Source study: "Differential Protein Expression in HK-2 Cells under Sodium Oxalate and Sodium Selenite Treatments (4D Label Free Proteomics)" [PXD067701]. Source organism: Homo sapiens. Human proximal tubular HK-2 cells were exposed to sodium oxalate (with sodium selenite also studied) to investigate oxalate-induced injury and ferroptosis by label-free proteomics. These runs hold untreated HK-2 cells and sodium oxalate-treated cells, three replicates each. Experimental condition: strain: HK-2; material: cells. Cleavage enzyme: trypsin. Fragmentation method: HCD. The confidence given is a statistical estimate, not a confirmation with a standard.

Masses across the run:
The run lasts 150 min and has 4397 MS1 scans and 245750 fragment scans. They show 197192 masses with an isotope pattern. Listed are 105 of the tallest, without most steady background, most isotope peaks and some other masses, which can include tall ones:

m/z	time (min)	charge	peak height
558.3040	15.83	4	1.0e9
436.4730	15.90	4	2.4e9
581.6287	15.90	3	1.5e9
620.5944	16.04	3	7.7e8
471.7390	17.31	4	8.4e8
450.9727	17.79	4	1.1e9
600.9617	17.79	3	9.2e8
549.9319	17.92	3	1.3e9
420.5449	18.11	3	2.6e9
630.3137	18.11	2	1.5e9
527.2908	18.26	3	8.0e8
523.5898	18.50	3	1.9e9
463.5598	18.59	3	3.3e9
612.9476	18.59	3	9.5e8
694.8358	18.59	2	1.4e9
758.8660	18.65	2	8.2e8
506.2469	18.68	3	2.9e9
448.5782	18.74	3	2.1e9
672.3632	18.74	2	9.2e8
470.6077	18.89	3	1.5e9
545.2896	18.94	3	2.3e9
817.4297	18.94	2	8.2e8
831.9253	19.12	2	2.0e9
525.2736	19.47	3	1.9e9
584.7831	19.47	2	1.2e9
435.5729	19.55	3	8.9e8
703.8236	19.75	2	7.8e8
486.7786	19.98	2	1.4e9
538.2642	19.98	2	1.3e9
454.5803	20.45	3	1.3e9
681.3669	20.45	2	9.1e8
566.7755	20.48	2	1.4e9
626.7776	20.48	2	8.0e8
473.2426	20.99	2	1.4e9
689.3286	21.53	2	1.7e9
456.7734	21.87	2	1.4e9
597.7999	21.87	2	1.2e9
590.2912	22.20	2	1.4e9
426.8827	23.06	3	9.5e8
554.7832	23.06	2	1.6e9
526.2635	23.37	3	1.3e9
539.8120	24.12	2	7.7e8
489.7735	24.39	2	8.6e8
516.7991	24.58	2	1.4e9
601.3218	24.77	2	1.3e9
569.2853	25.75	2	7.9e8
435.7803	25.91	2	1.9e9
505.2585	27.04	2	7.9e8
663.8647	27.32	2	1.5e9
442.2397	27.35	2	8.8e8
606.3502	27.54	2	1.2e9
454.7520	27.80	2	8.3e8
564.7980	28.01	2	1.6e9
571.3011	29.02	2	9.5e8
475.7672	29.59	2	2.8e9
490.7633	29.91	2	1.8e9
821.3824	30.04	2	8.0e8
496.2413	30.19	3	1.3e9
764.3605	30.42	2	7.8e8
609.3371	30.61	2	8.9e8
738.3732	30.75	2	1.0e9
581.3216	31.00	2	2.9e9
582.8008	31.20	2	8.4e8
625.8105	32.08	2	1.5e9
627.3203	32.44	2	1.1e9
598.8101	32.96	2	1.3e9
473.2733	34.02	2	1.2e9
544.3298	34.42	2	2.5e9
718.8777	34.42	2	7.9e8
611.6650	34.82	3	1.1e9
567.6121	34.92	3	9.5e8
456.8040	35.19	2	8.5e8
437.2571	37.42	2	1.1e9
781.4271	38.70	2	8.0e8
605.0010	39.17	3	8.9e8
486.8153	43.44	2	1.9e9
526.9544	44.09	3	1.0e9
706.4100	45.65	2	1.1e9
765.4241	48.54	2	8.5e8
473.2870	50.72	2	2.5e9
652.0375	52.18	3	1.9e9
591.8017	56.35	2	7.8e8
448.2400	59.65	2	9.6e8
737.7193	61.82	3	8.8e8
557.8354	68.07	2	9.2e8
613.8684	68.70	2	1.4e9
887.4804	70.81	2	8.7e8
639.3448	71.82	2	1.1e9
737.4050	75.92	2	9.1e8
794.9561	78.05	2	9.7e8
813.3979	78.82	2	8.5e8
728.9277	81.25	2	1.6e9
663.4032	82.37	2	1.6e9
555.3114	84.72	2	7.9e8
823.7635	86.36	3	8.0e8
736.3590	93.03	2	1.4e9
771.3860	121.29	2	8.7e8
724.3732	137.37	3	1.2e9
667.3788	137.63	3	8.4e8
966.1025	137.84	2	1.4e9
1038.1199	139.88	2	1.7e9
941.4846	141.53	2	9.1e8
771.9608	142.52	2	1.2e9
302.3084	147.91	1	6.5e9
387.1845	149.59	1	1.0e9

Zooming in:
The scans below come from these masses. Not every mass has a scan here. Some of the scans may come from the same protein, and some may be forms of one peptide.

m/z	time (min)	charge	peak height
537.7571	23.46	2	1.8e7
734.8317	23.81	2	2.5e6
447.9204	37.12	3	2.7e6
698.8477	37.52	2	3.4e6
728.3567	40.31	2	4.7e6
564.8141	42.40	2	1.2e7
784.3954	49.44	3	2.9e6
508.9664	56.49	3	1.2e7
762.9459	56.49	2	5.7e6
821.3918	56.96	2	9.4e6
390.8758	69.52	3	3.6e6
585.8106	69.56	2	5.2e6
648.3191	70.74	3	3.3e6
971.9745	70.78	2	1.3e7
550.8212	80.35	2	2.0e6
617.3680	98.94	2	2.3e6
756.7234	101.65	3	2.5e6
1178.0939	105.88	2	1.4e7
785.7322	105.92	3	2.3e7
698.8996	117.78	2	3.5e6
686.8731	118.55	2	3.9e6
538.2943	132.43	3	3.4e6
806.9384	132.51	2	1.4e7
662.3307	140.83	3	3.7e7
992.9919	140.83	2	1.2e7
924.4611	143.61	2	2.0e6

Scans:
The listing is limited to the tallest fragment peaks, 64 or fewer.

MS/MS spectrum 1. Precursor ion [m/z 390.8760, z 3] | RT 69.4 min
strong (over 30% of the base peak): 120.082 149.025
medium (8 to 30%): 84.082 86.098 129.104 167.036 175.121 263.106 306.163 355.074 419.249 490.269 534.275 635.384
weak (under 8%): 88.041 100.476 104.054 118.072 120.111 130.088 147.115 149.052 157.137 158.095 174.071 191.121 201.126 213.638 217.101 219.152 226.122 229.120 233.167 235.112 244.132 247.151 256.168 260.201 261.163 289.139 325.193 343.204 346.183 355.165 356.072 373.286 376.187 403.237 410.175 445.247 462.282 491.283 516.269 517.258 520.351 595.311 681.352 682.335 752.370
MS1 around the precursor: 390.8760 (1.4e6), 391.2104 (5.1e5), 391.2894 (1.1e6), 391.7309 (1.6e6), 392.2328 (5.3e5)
Fragment ions:
* 84.082 = imm K-NH3
* 86.098 = imm L/I
* 88.041 = a(1)
* 104.054 = imm M
* 120.082 = imm F
* 158.095 = y(1)-NH3
* 175.121 = y(1)
* 201.126 = int DL-CO
* 226.122 = b(2)-H2O
* 229.120 = int DL
* 235.112 = int FD-CO
* 244.132 = b(2)
* 263.106 = int FD
* 289.139 = y(2)-NH3
* 306.163 = y(2)
* 325.193 = b(3)-H2O
* 343.204 = b(3)
* 410.175 = int FFD
* 419.249 = y(3)
* 490.269 = b(4)
* 516.269 = y(4)-H2O
* 517.258 = y(4)-NH3
* 534.275 = y(4)
* 681.352 = y(5)
* 752.370 = b(6)
Match: DKVFFDLMR
How sure: 0.99
Source protein: Ras-related protein Ral-B (RALB, P11234) (or a close relative)

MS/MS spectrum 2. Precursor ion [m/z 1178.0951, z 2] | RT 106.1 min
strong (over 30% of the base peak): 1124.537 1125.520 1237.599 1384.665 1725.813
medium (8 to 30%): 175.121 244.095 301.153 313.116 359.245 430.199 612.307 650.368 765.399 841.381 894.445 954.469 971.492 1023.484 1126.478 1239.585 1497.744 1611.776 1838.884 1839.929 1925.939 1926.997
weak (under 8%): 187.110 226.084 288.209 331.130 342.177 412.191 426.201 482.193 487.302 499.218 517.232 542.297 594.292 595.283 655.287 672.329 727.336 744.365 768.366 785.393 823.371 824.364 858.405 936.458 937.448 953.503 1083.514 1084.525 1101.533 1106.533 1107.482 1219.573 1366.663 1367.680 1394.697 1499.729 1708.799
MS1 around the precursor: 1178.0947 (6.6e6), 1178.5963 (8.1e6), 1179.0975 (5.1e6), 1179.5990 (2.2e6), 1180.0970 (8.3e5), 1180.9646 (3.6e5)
Fragment ions:
* 175.121 = y(1)
* 187.110 = b(2)
* 226.084 = int NE-H2O
* 244.095 = int NE
* 288.209 = y(2)
* 301.153 = b(3)
* 313.116 = int NES-H2O
* 331.130 = int NES
* 359.245 = y(3)
* 412.191 = b(4)-H2O
* 430.199 = b(4)
* 487.302 = y(4)
* 499.218 = b(5)-H2O
* 517.232 = b(5)
* 612.307 = b(6)-H2O
* 650.368 = y(5)
* 727.336 = b(7)-NH3
* 744.365 = b(7)
* 765.399 = y(6)
* 841.381 = b(8)-NH3
* 858.405 = b(8)
* 894.445 = y(7)
* 954.469 = b(9)-NH3
* 971.492 = b(9)
* 1023.484 = y(8)
* 1101.533 = b(10)-NH3
* 1106.533 = y(9)-H2O
* 1107.482 = y(9)-NH3
* 1124.537 = y(9)
* 1237.599 = y(10)
* 1366.663 = y(11)-H2O
* 1367.680 = y(11)-NH3
* 1384.665 = y(11)
* 1497.744 = y(12)
* 1708.799 = y(14)-NH3
* 1925.939 = y(16)
Match: SVNESLNNLFITEEDYQALR
How sure: 0.99
Source protein: Clathrin heavy chain 1 (CLTC, Q00610)

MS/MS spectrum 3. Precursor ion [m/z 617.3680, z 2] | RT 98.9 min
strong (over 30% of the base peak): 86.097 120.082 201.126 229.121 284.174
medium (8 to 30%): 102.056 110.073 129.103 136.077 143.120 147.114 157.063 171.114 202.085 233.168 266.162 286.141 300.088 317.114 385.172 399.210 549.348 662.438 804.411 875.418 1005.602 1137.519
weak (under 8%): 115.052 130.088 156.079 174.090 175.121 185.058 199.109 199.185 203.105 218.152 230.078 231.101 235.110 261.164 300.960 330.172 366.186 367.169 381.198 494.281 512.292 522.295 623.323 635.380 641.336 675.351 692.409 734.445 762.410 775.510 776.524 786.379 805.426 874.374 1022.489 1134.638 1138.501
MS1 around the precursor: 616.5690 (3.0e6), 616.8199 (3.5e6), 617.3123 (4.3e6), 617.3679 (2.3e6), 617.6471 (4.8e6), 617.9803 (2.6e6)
Fragment ions:
* 86.097 = imm L/I
* 102.056 = imm E
* 120.082 = imm F
* 129.103 = y(1)-H2O
* 130.088 = y(1)-NH3
* 147.114 = y(1)
* 201.126 = a(2)
* 218.152 = y(2)
* 229.121 = b(2)
* 330.172 = b(3)
* 549.348 = y(5)
* 662.438 = y(6)
* 775.510 = y(7)
* 1005.602 = y(9)
* 1134.638 = y(10)
Match: VETELIFALAK
How sure: 0.99
Source protein: Clathrin heavy chain 1 (CLTC, Q00610)

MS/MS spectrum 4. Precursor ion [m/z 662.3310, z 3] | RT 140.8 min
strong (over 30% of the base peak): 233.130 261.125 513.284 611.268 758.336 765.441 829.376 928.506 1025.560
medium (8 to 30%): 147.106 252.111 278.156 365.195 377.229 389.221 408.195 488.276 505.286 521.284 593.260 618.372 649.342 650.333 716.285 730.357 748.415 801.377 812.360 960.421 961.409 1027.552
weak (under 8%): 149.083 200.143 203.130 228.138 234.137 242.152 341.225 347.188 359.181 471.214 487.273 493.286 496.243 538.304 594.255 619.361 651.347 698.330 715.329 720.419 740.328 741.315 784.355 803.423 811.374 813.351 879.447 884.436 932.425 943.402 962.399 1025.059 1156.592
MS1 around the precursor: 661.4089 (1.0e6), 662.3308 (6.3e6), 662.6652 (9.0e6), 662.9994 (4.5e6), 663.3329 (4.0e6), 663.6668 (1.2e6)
Fragment ions:
* 200.143 = int NI-CO
* 228.138 = int NI
* 233.130 = int PY-CO
* 242.152 = int IQ
* 252.111 = b(2)
* 261.125 = int PY
* 278.156 = y(2)
* 341.225 = int IQV
* 347.188 = b(3)-H2O
* 359.181 = int NIM
* 365.195 = b(3)
* 377.229 = y(3)
* 389.221 = int FIQ
* 408.195 = int PYF
* 487.273 = y(4)-H2O
* 496.243 = b(4)
* 505.286 = y(4)
* 513.284 = y(8)(2+)
* 521.284 = int PYFI
* 593.260 = b(5)-H2O
* 611.268 = b(5)
* 618.372 = y(5)
* 649.342 = int PYFIQ
* 740.328 = b(6)-H2O
* 741.315 = b(6)-NH3
* 748.415 = y(6)-NH3
* 758.336 = b(6)
* 765.441 = y(6)
* 801.377 = a(7)
* 829.376 = b(7)
* 928.506 = y(7)
* 932.425 = a(8)
* 960.421 = b(8)
* 1025.560 = y(8)
* 1156.592 = y(9)
Match: HNIMDFAMPYFIQVMK
How sure: 0.99
Source protein: Clathrin heavy chain 1 (CLTC, Q00610)

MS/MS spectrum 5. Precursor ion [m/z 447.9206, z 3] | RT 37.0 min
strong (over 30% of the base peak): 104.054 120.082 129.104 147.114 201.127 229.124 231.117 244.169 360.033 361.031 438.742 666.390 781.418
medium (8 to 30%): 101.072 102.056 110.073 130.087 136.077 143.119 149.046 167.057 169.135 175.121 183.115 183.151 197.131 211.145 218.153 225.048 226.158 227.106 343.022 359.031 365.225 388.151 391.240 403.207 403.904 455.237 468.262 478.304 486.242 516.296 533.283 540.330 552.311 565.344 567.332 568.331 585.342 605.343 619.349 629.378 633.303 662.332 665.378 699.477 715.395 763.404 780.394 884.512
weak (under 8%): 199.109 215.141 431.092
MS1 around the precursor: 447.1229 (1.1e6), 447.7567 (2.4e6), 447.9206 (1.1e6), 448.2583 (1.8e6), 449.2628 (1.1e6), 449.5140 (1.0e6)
Fragment ions:
* 102.056 = imm E
* 175.121 = y(1)
* 468.262 = b(4)
* 567.332 = b(5)
* 662.332 = y(5)
Match: RPDVVLETAWR
How sure: 0.70
Source protein: Clathrin heavy chain 1 (CLTC, Q00610), if the peptide is right

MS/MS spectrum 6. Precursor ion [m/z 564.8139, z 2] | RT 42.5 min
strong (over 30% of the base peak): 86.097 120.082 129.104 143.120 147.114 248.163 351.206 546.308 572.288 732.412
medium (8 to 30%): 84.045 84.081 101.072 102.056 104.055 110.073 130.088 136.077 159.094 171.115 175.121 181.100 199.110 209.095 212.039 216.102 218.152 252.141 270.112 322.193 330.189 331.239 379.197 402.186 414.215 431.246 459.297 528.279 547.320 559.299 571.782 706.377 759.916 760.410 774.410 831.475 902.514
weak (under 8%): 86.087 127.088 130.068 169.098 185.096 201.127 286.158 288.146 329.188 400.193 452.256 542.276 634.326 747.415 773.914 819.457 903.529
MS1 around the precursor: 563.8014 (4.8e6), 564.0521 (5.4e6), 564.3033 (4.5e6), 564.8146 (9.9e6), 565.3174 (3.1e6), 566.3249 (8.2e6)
Fragment ions:
* 84.045 = imm E-H2O
* 84.081 = imm K-NH3
* 86.097 = imm L/I
* 101.072 = imm Q
* 102.056 = a(1)
* 129.104 = y(1)-H2O
* 130.088 = y(1)-NH3
* 147.114 = y(1)
* 159.094 = imm W
* 199.110 = a(2)
* 201.127 = y(2)-NH3
* 209.095 = b(2)-H2O
* 218.152 = y(2)
* 331.239 = y(3)
* 459.297 = y(4)
* 732.412 = y(6)
* 831.475 = y(7)
* 902.514 = y(8)
Match: EPAVWSQLAK
How sure: 0.99
Source protein: Clathrin heavy chain 1 (CLTC, Q00610)

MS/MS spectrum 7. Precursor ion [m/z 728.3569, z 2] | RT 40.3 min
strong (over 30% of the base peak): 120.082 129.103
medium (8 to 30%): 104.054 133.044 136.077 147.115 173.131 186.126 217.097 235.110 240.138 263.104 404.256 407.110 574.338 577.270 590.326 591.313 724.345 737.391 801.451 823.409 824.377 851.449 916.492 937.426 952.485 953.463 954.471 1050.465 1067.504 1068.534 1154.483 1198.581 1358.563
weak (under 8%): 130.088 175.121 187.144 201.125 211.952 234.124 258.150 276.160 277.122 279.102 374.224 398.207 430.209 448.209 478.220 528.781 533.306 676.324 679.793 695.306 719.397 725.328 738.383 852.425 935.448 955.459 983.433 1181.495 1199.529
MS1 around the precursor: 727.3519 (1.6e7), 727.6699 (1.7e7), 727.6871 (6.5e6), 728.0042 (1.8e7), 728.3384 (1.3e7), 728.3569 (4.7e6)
Fragment ions:
* 120.082 = imm F
* 136.077 = imm Y
* 175.121 = y(1)
* 279.102 = b(2)
* 374.224 = y(3)
* 574.338 = y(5)
* 801.451 = y(7)
* 916.492 = y(8)
Match: YDNFDNISLAQR
How sure: 0.80
Source protein: Clathrin heavy chain 1 (CLTC, Q00610), if the peptide is right

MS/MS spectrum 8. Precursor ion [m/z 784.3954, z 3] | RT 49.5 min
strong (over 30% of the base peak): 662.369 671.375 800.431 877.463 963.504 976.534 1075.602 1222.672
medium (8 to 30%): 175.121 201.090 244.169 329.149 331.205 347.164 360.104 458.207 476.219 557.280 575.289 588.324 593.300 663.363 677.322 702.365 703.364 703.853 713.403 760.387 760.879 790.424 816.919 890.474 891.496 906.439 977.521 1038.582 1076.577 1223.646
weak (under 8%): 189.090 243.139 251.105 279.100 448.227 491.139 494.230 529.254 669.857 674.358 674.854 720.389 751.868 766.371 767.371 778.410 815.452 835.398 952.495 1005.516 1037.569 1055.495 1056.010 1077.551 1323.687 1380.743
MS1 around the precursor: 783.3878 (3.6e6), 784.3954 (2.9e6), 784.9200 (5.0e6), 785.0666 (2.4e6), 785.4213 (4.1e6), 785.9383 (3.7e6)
Fragment ions:
* 175.121 = y(1)
* 201.090 = b(2)
* 347.164 = y(3)
* 557.280 = y(5)-NH3
* 674.854 = y(12)(2+)
* 702.365 = y(6)
* 703.364 = y(13)(2+)
* 751.868 = y(14)-NH3(2+)
* 760.387 = y(14)(2+)
* 815.452 = y(7)
* 816.919 = y(15)(2+)
* 890.474 = y(16)(2+)
* 952.495 = y(8)
* 1005.516 = y(9)-H2O
Match: AELEEFINGPNNAHIQQVGDR
How sure: 0.90
Source protein: Clathrin heavy chain 1 (CLTC, Q00610)

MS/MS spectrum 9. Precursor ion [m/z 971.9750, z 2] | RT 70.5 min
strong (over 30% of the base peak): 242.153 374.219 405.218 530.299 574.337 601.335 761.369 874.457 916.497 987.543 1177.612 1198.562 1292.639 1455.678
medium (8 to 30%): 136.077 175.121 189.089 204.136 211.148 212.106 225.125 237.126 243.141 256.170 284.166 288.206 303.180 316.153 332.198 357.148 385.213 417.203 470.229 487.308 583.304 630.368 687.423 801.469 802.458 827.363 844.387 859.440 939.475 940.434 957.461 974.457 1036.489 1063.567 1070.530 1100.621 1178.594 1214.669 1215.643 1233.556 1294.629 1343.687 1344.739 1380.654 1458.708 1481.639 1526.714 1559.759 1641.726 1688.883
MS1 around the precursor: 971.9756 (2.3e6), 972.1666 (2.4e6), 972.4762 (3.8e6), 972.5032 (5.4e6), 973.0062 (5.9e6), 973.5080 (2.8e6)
Fragment ions:
* 136.077 = imm Y
* 175.121 = y(1)
* 189.089 = b(2)
* 284.166 = b(3)-H2O
* 303.180 = y(2)
* 316.153 = int SID
* 374.219 = y(3)
* 417.203 = b(4)
* 470.229 = b(5)-H2O
* 487.308 = y(4)
* 574.337 = y(5)
* 687.423 = y(6)
* 801.469 = y(7)
* 916.497 = y(8)
* 1063.567 = y(9)
* 1177.612 = y(10)
* 1292.639 = y(11)
Match: TSIDAYDNFDNISLAQR
How sure: 0.99
Source protein: Clathrin heavy chain 1 (CLTC, Q00610)

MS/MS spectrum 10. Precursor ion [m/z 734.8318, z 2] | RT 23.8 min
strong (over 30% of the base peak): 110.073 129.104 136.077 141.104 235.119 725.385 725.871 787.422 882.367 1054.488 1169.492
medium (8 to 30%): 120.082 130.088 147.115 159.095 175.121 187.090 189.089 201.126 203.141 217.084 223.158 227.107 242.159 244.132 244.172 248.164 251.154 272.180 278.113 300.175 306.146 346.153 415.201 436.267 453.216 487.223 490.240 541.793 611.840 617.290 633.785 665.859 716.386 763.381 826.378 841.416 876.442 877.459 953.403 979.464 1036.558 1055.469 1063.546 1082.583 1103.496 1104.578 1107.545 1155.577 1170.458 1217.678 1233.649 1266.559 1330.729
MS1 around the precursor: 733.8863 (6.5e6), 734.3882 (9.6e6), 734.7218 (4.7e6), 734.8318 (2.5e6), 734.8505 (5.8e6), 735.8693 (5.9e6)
Fragment ions:
* 136.077 = imm Y
* 159.095 = imm W
* 175.121 = y(1)
* 272.180 = a(2)
* 300.175 = b(2)
* 415.201 = b(3)
* 453.216 = y(3)
* 882.367 = y(7)
* 953.403 = y(8)
* 1169.492 = y(10)
Match: LWDTAGQEDYDR
How sure: 0.99
Source protein: Rho-related GTP-binding protein RhoC (RHOC, P08134) (or a close relative)

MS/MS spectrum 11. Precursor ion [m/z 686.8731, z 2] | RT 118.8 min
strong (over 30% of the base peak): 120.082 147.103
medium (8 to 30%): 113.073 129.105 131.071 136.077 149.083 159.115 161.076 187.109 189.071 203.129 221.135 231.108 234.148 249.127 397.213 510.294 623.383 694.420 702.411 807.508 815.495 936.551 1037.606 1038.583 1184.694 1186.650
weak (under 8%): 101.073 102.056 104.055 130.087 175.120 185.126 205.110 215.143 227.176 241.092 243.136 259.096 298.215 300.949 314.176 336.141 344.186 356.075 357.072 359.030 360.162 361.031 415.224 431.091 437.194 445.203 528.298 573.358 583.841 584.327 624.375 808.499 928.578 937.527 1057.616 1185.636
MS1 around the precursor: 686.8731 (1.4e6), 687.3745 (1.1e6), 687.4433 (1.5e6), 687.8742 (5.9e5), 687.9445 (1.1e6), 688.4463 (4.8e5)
Fragment ions:
* 102.056 = imm E
* 104.055 = imm M
* 120.082 = imm F
* 129.105 = y(1)-H2O
* 130.087 = y(1)-NH3
* 136.077 = imm Y
* 161.076 = a(2)
* 189.071 = b(2)
* 215.143 = int EL-CO
* 227.176 = int IL
* 234.148 = y(2)
* 243.136 = int EL
* 249.127 = int FT
* 298.215 = int LAI
* 314.176 = int ELA
* 336.141 = b(3)
* 344.186 = int TEL
* 397.213 = y(3)
* 415.224 = int TELA
* 437.194 = b(4)
* 510.294 = y(4)
* 583.841 = y(10)-H2O(2+)
* 584.327 = y(10)-NH3(2+)
* 623.383 = y(5)
* 694.420 = y(6)
* 807.508 = y(7)
* 936.551 = y(8)
* 1037.606 = y(9)
Match: GMFTELAILYSK
How sure: 0.99
Source protein: Clathrin heavy chain 1 (CLTC, Q00610) (or a close relative)

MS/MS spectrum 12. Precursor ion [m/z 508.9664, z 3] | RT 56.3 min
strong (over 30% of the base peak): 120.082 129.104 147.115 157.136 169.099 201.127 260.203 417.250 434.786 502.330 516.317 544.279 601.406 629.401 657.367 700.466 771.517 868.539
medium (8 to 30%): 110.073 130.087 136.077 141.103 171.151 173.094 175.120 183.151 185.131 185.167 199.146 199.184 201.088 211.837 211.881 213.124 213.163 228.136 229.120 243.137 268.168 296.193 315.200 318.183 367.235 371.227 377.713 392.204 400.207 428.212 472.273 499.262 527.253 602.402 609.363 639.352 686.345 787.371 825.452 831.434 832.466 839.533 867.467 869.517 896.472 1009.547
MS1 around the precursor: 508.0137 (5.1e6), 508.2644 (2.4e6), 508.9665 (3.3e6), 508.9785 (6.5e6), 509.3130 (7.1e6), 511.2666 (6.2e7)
Fragment ions:
* 129.104 = y(1)-H2O
* 130.087 = y(1)-NH3
* 147.115 = y(1)
* 173.094 = a(2)
* 201.088 = b(2)
* 315.200 = y(6)(2+)
* 318.183 = y(3)
* 392.204 = b(7)(2+)
* 417.250 = y(4)
* 516.317 = y(5)
* 629.401 = y(6)
* 686.345 = b(6)
* 839.533 = y(8)
* 896.472 = b(8)
* 1009.547 = b(9)
Match: AEEDKIPLLVVGNK
How sure: 0.99
Source protein: Ras-related protein Ral-B (RALB, P11234)

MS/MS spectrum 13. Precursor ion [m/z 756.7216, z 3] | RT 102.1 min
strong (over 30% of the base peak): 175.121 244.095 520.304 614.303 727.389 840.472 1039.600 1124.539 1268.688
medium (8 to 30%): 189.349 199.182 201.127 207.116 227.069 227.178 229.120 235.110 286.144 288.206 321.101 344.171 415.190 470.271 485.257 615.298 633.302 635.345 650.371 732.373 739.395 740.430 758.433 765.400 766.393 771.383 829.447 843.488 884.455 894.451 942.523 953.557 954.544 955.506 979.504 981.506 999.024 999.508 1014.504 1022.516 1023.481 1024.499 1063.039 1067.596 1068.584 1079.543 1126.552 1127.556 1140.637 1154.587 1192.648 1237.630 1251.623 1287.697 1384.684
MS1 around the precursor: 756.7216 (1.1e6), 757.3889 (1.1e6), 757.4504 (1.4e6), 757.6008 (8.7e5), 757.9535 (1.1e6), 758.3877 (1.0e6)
Relative to scan 2, the neutral mass is about 87.03 Da lighter. The peaks in common include scan 2's y(1), y(2), y(5), y(6), y(7), y(8), y(9) and y(11). Moved by the same mass: scan 2's b(8) to 771.383 (b(7) here), b(9) to 884.455 (b(8) here).
Fragment ions:
* 175.121 = y(1)
* 288.206 = y(2)
* 650.371 = y(5)
* 765.400 = y(6)
* 771.383 = b(7)
* 884.455 = b(8)
* 894.451 = y(7)
* 1014.504 = b(9)-NH3
* 1023.481 = y(8)
* 1124.539 = y(9)
* 1237.630 = y(10)
* 1384.684 = y(11)
Match: VNESLNNLFITEEDYQALR
How sure: 0.90
Source protein: Clathrin heavy chain 1 (CLTC, Q00610)

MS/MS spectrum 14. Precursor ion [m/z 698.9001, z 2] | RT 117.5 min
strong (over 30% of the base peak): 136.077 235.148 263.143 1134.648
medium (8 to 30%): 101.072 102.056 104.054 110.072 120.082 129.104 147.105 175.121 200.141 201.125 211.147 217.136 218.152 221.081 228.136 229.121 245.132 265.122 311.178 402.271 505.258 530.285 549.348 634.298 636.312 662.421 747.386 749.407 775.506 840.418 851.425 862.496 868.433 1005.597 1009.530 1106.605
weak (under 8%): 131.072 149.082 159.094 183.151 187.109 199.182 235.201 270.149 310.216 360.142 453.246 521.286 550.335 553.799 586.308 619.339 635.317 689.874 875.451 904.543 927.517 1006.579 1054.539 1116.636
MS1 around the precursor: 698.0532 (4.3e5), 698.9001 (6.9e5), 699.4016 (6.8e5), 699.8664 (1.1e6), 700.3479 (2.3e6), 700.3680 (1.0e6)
Against scan 3, this peptide measures about 163.06 Da heavier. Shared peaks include scan 3's y(2), y(5), y(7), y(9) and y(10).
Fragment ions:
* 102.056 = imm E
* 120.082 = imm F
* 129.104 = y(1)-H2O
* 136.077 = imm Y
* 201.125 = y(2)-NH3
* 218.152 = y(2)
* 235.148 = a(2)
* 245.132 = b(2)-H2O
* 263.143 = b(2)
* 360.142 = int ETE
* 402.271 = y(4)
* 549.348 = y(5)
* 662.421 = y(6)
* 689.874 = precursor-H2O(2+)
* 775.506 = y(7)
* 904.543 = y(8)
* 1005.597 = y(9)
* 1116.636 = y(10)-H2O
* 1134.648 = y(10)
Match: YVETELIFALAK
How sure: 0.99
Source protein: Clathrin heavy chain 1 (CLTC, Q00610)

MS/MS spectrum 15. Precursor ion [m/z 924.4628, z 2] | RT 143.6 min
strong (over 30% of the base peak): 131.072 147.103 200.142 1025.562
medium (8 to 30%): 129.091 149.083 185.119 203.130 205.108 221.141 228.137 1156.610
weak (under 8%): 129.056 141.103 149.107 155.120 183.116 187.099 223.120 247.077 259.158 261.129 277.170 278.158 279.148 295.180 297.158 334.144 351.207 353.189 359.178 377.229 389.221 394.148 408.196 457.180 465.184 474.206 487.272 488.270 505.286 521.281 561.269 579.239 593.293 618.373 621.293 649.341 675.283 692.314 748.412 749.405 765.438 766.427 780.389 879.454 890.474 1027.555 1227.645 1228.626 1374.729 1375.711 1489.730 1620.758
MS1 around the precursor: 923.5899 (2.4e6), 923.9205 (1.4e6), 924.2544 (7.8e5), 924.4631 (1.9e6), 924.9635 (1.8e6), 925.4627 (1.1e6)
Compared with scan 4, this peptide measures about 137.06 Da lighter. The peaks in common include that scan's y(2), y(3), y(4), y(5), y(6), y(8) and y(9). Moved by the same mass: scan 4's b(3) to 228.137 (b(2) here), b(4) to 359.178 (b(3) here), b(5) to 474.206 (b(4) here), b(7) to 692.314 (b(6) here).
Fragment ions:
* 200.142 = a(2)
* 228.137 = b(2)
* 261.129 = y(2)-NH3
* 278.158 = y(2)
* 334.144 = int DFA
* 359.178 = b(3)
* 377.229 = y(3)
* 389.221 = int FIQ
* 394.148 = int MDF
* 408.196 = int PYF
* 457.180 = b(4)-NH3
* 465.184 = int MDFA
* 474.206 = b(4)
* 487.272 = y(4)-H2O
* 505.286 = y(4)
* 521.281 = int PYFI
* 618.373 = y(5)
* 649.341 = int PYFIQ
* 675.283 = b(6)-NH3
* 692.314 = b(6)
* 748.412 = y(6)-NH3
* 765.438 = y(6)
* 1025.562 = y(8)
* 1156.610 = y(9)
* 1227.645 = y(10)
* 1374.729 = y(11)
* 1489.730 = y(12)
* 1620.758 = y(13)
Match: NIMDFAMPYFIQVMK
How sure: 0.99
Source protein: Clathrin heavy chain 1 (CLTC, Q00610)

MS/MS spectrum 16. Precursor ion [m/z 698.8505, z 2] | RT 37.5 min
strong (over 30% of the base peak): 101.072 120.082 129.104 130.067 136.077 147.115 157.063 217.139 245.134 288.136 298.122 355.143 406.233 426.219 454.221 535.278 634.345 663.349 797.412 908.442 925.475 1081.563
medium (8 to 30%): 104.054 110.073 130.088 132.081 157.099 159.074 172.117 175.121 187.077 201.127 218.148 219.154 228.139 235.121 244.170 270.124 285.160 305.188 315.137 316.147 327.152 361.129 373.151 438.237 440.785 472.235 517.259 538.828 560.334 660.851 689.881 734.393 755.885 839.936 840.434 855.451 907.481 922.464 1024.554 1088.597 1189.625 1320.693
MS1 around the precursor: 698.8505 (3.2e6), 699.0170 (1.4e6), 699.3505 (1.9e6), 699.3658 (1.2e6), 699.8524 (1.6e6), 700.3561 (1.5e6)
Fragment ions:
* 101.072 = imm Q
* 129.104 = y(1)-H2O
* 130.088 = y(1)-NH3
* 136.077 = imm Y
* 147.115 = y(1)
* 157.099 = int GV
* 201.127 = y(2)-NH3
* 218.148 = y(2)
* 285.160 = int GVQ
* 288.136 = a(2)
* 298.122 = b(2)-H2O
* 305.188 = y(3)
* 355.143 = b(3)-H2O
* 373.151 = b(3)
* 406.233 = y(4)
* 454.221 = b(4)-H2O
* 517.259 = y(5)-H2O
* 535.278 = y(5)
* 634.345 = y(6)
* 797.412 = y(7)
* 908.442 = y(8)-NH3
* 925.475 = y(8)
* 1024.554 = y(9)
* 1081.563 = y(10)
Match: EWGVQYVETSAK
How sure: 0.99
Source protein: Ras-related protein Ral-B (RALB, P11234)

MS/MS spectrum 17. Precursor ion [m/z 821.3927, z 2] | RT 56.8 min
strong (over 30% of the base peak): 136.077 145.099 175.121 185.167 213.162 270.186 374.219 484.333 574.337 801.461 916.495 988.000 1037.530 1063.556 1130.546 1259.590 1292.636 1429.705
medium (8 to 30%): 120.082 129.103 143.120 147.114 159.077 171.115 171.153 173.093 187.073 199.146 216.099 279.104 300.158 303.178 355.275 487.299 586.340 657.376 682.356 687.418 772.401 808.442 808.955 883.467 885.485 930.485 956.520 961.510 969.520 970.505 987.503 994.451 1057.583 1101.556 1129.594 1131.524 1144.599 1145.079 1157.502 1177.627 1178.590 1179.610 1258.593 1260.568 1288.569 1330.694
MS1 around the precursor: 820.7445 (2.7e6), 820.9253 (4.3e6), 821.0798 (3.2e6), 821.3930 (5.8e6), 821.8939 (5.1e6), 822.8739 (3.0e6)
Against scan 9, this peptide measures about 301.16 Da lighter. Shared peaks include that scan's y(4), y(5), y(6), y(7), y(8), y(9), y(10) and y(11).
Fragment ions:
* 120.082 = imm F
* 136.077 = imm Y
* 159.077 = a(2)
* 175.121 = y(1)
* 187.073 = b(2)
* 303.178 = y(2)
* 374.219 = y(3)
* 487.299 = y(4)
* 574.337 = y(5)
* 687.418 = y(6)
* 801.461 = y(7)
* 916.495 = y(8)
* 1063.556 = y(9)
* 1177.627 = y(10)
* 1292.636 = y(11)
Match: DAYDNFDNISLAQR
How sure: 0.99
Source protein: Clathrin heavy chain 1 (CLTC, Q00610)

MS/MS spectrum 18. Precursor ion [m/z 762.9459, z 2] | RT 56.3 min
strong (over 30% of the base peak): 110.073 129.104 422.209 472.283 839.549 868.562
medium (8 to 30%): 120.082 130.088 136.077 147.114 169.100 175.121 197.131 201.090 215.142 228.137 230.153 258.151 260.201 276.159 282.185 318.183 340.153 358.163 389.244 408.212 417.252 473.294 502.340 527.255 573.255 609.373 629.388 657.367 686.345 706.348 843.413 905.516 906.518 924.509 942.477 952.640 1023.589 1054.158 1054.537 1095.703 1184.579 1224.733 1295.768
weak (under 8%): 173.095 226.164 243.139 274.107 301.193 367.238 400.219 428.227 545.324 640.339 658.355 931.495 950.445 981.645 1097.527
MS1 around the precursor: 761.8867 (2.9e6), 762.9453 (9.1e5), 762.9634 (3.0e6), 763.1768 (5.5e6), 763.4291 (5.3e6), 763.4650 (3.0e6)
Same neutral mass as scan 12, at another charge and at about the same time. Recurring here: scan 12's b(2), b(6), y(1), y(3), y(4) and y(8).
Fragment ions:
* 129.104 = y(1)-H2O
* 130.088 = y(1)-NH3
* 147.114 = y(1)
* 173.095 = a(2)
* 201.090 = b(2)
* 318.183 = y(3)
* 400.219 = y(4)-NH3
* 417.252 = y(4)
* 573.255 = b(5)
* 686.345 = b(6)
* 839.549 = y(8)
* 952.640 = y(9)
Match: AEEDKIPLLVVGNK
How sure: 0.99
Source protein: Ras-related protein Ral-B (RALB, P11234)
Likely interfering peptide: TKAENIPAVVIEIK (2+, m/z 762.97): b(2) 230.153, y(2) 260.201, b(3) 301.193, y(3) 389.244, b(6) 657.367, y(8) 868.562, y(9) 981.645, y(11) 1224.733, y(12) 1295.768

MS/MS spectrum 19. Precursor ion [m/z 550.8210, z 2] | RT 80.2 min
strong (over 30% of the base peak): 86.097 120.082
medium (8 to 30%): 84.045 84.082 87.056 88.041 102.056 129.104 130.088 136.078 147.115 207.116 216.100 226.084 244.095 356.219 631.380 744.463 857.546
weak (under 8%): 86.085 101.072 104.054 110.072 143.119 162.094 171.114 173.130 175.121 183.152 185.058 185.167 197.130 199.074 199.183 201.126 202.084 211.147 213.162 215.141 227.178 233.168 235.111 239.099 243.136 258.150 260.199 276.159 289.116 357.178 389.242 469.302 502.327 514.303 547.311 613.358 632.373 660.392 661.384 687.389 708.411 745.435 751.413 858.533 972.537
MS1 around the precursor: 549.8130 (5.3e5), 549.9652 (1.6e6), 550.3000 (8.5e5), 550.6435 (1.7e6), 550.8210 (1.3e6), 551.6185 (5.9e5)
Fragment ions:
* 84.045 = imm E-H2O
* 84.082 = imm K-NH3
* 86.097 = imm L/I
* 87.056 = a(1)
* 102.056 = imm E
* 129.104 = y(1)-H2O
* 130.088 = y(1)-NH3
* 147.115 = y(1)
* 216.100 = a(2)
* 226.084 = b(2)-H2O
* 244.095 = b(2)
* 258.150 = y(2)-H2O
* 276.159 = y(2)
* 357.178 = b(3)
* 389.242 = y(3)
* 502.327 = y(4)
* 613.358 = y(5)-H2O
* 631.380 = y(5)
* 744.463 = y(6)
* 857.546 = y(7)
Match: NELIELLEK
How sure: 0.99
Source protein: Clathrin heavy chain 1 (CLTC, Q00610) (or a close relative)

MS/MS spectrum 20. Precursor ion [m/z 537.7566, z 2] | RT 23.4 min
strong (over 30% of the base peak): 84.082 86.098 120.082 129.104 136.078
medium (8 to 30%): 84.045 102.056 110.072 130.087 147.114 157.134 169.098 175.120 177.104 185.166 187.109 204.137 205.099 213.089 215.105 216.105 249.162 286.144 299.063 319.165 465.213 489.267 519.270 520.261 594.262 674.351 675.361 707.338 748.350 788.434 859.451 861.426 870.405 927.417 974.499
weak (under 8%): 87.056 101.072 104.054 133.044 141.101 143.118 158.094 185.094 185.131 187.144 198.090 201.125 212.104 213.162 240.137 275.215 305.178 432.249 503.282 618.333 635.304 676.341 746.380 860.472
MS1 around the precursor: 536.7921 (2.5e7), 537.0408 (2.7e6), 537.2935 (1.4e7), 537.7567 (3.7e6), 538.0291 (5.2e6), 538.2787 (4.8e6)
Fragment ions:
* 84.045 = imm E-H2O
* 84.082 = imm K-NH3
* 86.098 = imm L/I
* 102.056 = imm E
* 120.082 = imm F
* 129.104 = y(1)-H2O
* 130.087 = y(1)-NH3
* 133.044 = imm C(cam)
* 136.078 = imm Y
* 147.114 = y(1)
* 177.104 = a(2)
* 201.125 = y(2)-NH3
* 205.099 = b(2)
* 305.178 = y(3)
* 465.213 = y(4)
* 594.262 = y(5)
* 707.338 = y(6)
* 870.405 = y(7)
* 927.417 = y(8)
Match: FGYLEC(cam)SAK
How sure: 0.99
Source protein: Rho-related GTP-binding protein RhoC (RHOC, P08134)

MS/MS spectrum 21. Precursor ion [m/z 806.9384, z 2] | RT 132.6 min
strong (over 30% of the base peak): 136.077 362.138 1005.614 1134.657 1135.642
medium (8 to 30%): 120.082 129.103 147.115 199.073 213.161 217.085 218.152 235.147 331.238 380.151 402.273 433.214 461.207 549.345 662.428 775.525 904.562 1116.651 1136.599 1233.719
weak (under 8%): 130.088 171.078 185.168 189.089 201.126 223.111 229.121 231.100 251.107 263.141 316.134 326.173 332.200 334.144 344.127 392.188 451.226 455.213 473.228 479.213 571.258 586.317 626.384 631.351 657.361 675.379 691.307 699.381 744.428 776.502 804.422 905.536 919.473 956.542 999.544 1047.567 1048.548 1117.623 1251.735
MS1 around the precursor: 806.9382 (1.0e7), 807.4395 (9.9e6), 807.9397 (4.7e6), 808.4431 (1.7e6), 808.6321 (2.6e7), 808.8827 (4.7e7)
Relative to scan 14, this peptide measures about 216.08 Da heavier. The peaks in common include that scan's y(2), y(4), y(5), y(6), y(8), y(9) and y(10). Moved by the same mass: scan 14's b(2) to 479.213 (b(4) here).
Fragment ions:
* 120.082 = imm F
* 129.103 = y(1)-H2O
* 130.088 = y(1)-NH3
* 136.077 = imm Y
* 147.115 = y(1)
* 189.089 = a(2)
* 199.073 = b(2)-H2O
* 201.126 = y(2)-NH3
* 217.085 = b(2)
* 218.152 = y(2)
* 223.111 = int SY-CO
* 229.121 = int VE
* 231.100 = int ET
* 235.147 = int YV-CO
* 251.107 = int SY
* 263.141 = int YV
* 331.238 = y(3)
* 332.200 = int IFA
* 362.138 = b(3)-H2O
* 380.151 = b(3)
* 392.188 = int YVE
* 402.273 = y(4)
* 451.226 = a(4)
* 461.207 = b(4)-H2O
* 473.228 = int ETEL
* 479.213 = b(4)
* 549.345 = y(5)
* 662.428 = y(6)
* 691.307 = b(6)-H2O
* 775.525 = y(7)
* 904.562 = y(8)
* 1005.614 = y(9)
* 1116.651 = y(10)-H2O
* 1117.623 = y(10)-NH3
* 1134.657 = y(10)
* 1233.719 = y(11)
Match: ESYVETELIFALAK
How sure: 0.99
Source protein: Clathrin heavy chain 1 (CLTC, Q00610)

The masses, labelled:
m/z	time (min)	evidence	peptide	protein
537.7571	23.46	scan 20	FGYLEC(cam)SAK	RHOC
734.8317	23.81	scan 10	LWDTAGQEDYDR	RHOC (or a close relative)
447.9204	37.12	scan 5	RPDVVLETAWR (uncertain)	CLTC, if the peptide is right
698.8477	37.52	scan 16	EWGVQYVETSAK	RALB
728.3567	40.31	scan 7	YDNFDNISLAQR (uncertain)	CLTC, if the peptide is right
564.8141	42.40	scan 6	EPAVWSQLAK	CLTC
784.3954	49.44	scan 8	AELEEFINGPNNAHIQQVGDR	CLTC
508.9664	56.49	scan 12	AEEDKIPLLVVGNK	RALB
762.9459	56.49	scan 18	AEEDKIPLLVVGNK	RALB
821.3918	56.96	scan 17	DAYDNFDNISLAQR	CLTC
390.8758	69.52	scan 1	DKVFFDLMR	RALB (or a close relative)
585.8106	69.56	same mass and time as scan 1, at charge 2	DKVFFDLMR	RALB (or a close relative)
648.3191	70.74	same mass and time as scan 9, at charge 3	TSIDAYDNFDNISLAQR	CLTC
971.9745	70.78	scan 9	TSIDAYDNFDNISLAQR	CLTC
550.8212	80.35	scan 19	NELIELLEK	CLTC (or a close relative)
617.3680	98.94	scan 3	VETELIFALAK	CLTC
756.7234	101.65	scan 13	VNESLNNLFITEEDYQALR	CLTC
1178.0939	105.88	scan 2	SVNESLNNLFITEEDYQALR	CLTC
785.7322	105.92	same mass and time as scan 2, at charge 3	SVNESLNNLFITEEDYQALR	CLTC
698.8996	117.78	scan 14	YVETELIFALAK	CLTC
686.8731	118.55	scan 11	GMFTELAILYSK	CLTC (or a close relative)
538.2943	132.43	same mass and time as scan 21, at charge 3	ESYVETELIFALAK	CLTC
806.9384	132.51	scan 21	ESYVETELIFALAK	CLTC
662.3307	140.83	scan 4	HNIMDFAMPYFIQVMK	CLTC
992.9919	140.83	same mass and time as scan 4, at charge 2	HNIMDFAMPYFIQVMK	CLTC
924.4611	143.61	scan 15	NIMDFAMPYFIQVMK	CLTC

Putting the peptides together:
- Scans 1, 12, 16 and 18: 3 peptides of Ras-related protein Ral-B (RALB, P11234). These scans cover residues 116-129, 149-160 and 166-174 of its 206 residues. 1 of the peptides could also come from a close relative.
- Scans 2, 3, 4, 6, 8, 9, 11, 13, 14, 15, 17, 19 and 21: 13 peptides of Clathrin heavy chain 1 (CLTC, Q00610). These scans cover residues 1002-1010, 1104-1113, 1166-1179, 1184-1204, 1315-1326, 1462-1498 and 1589-1604 of its 1675 residues. 2 of the peptides could also come from a close relative. Scans 5 and 7 may belong here too.
- Scans 10 and 20: 2 peptides of Rho-related GTP-binding protein RhoC (RHOC, P08134). These scans cover residues 57-68 and 154-162 of its 193 residues. 1 of the peptides could also come from a close relative.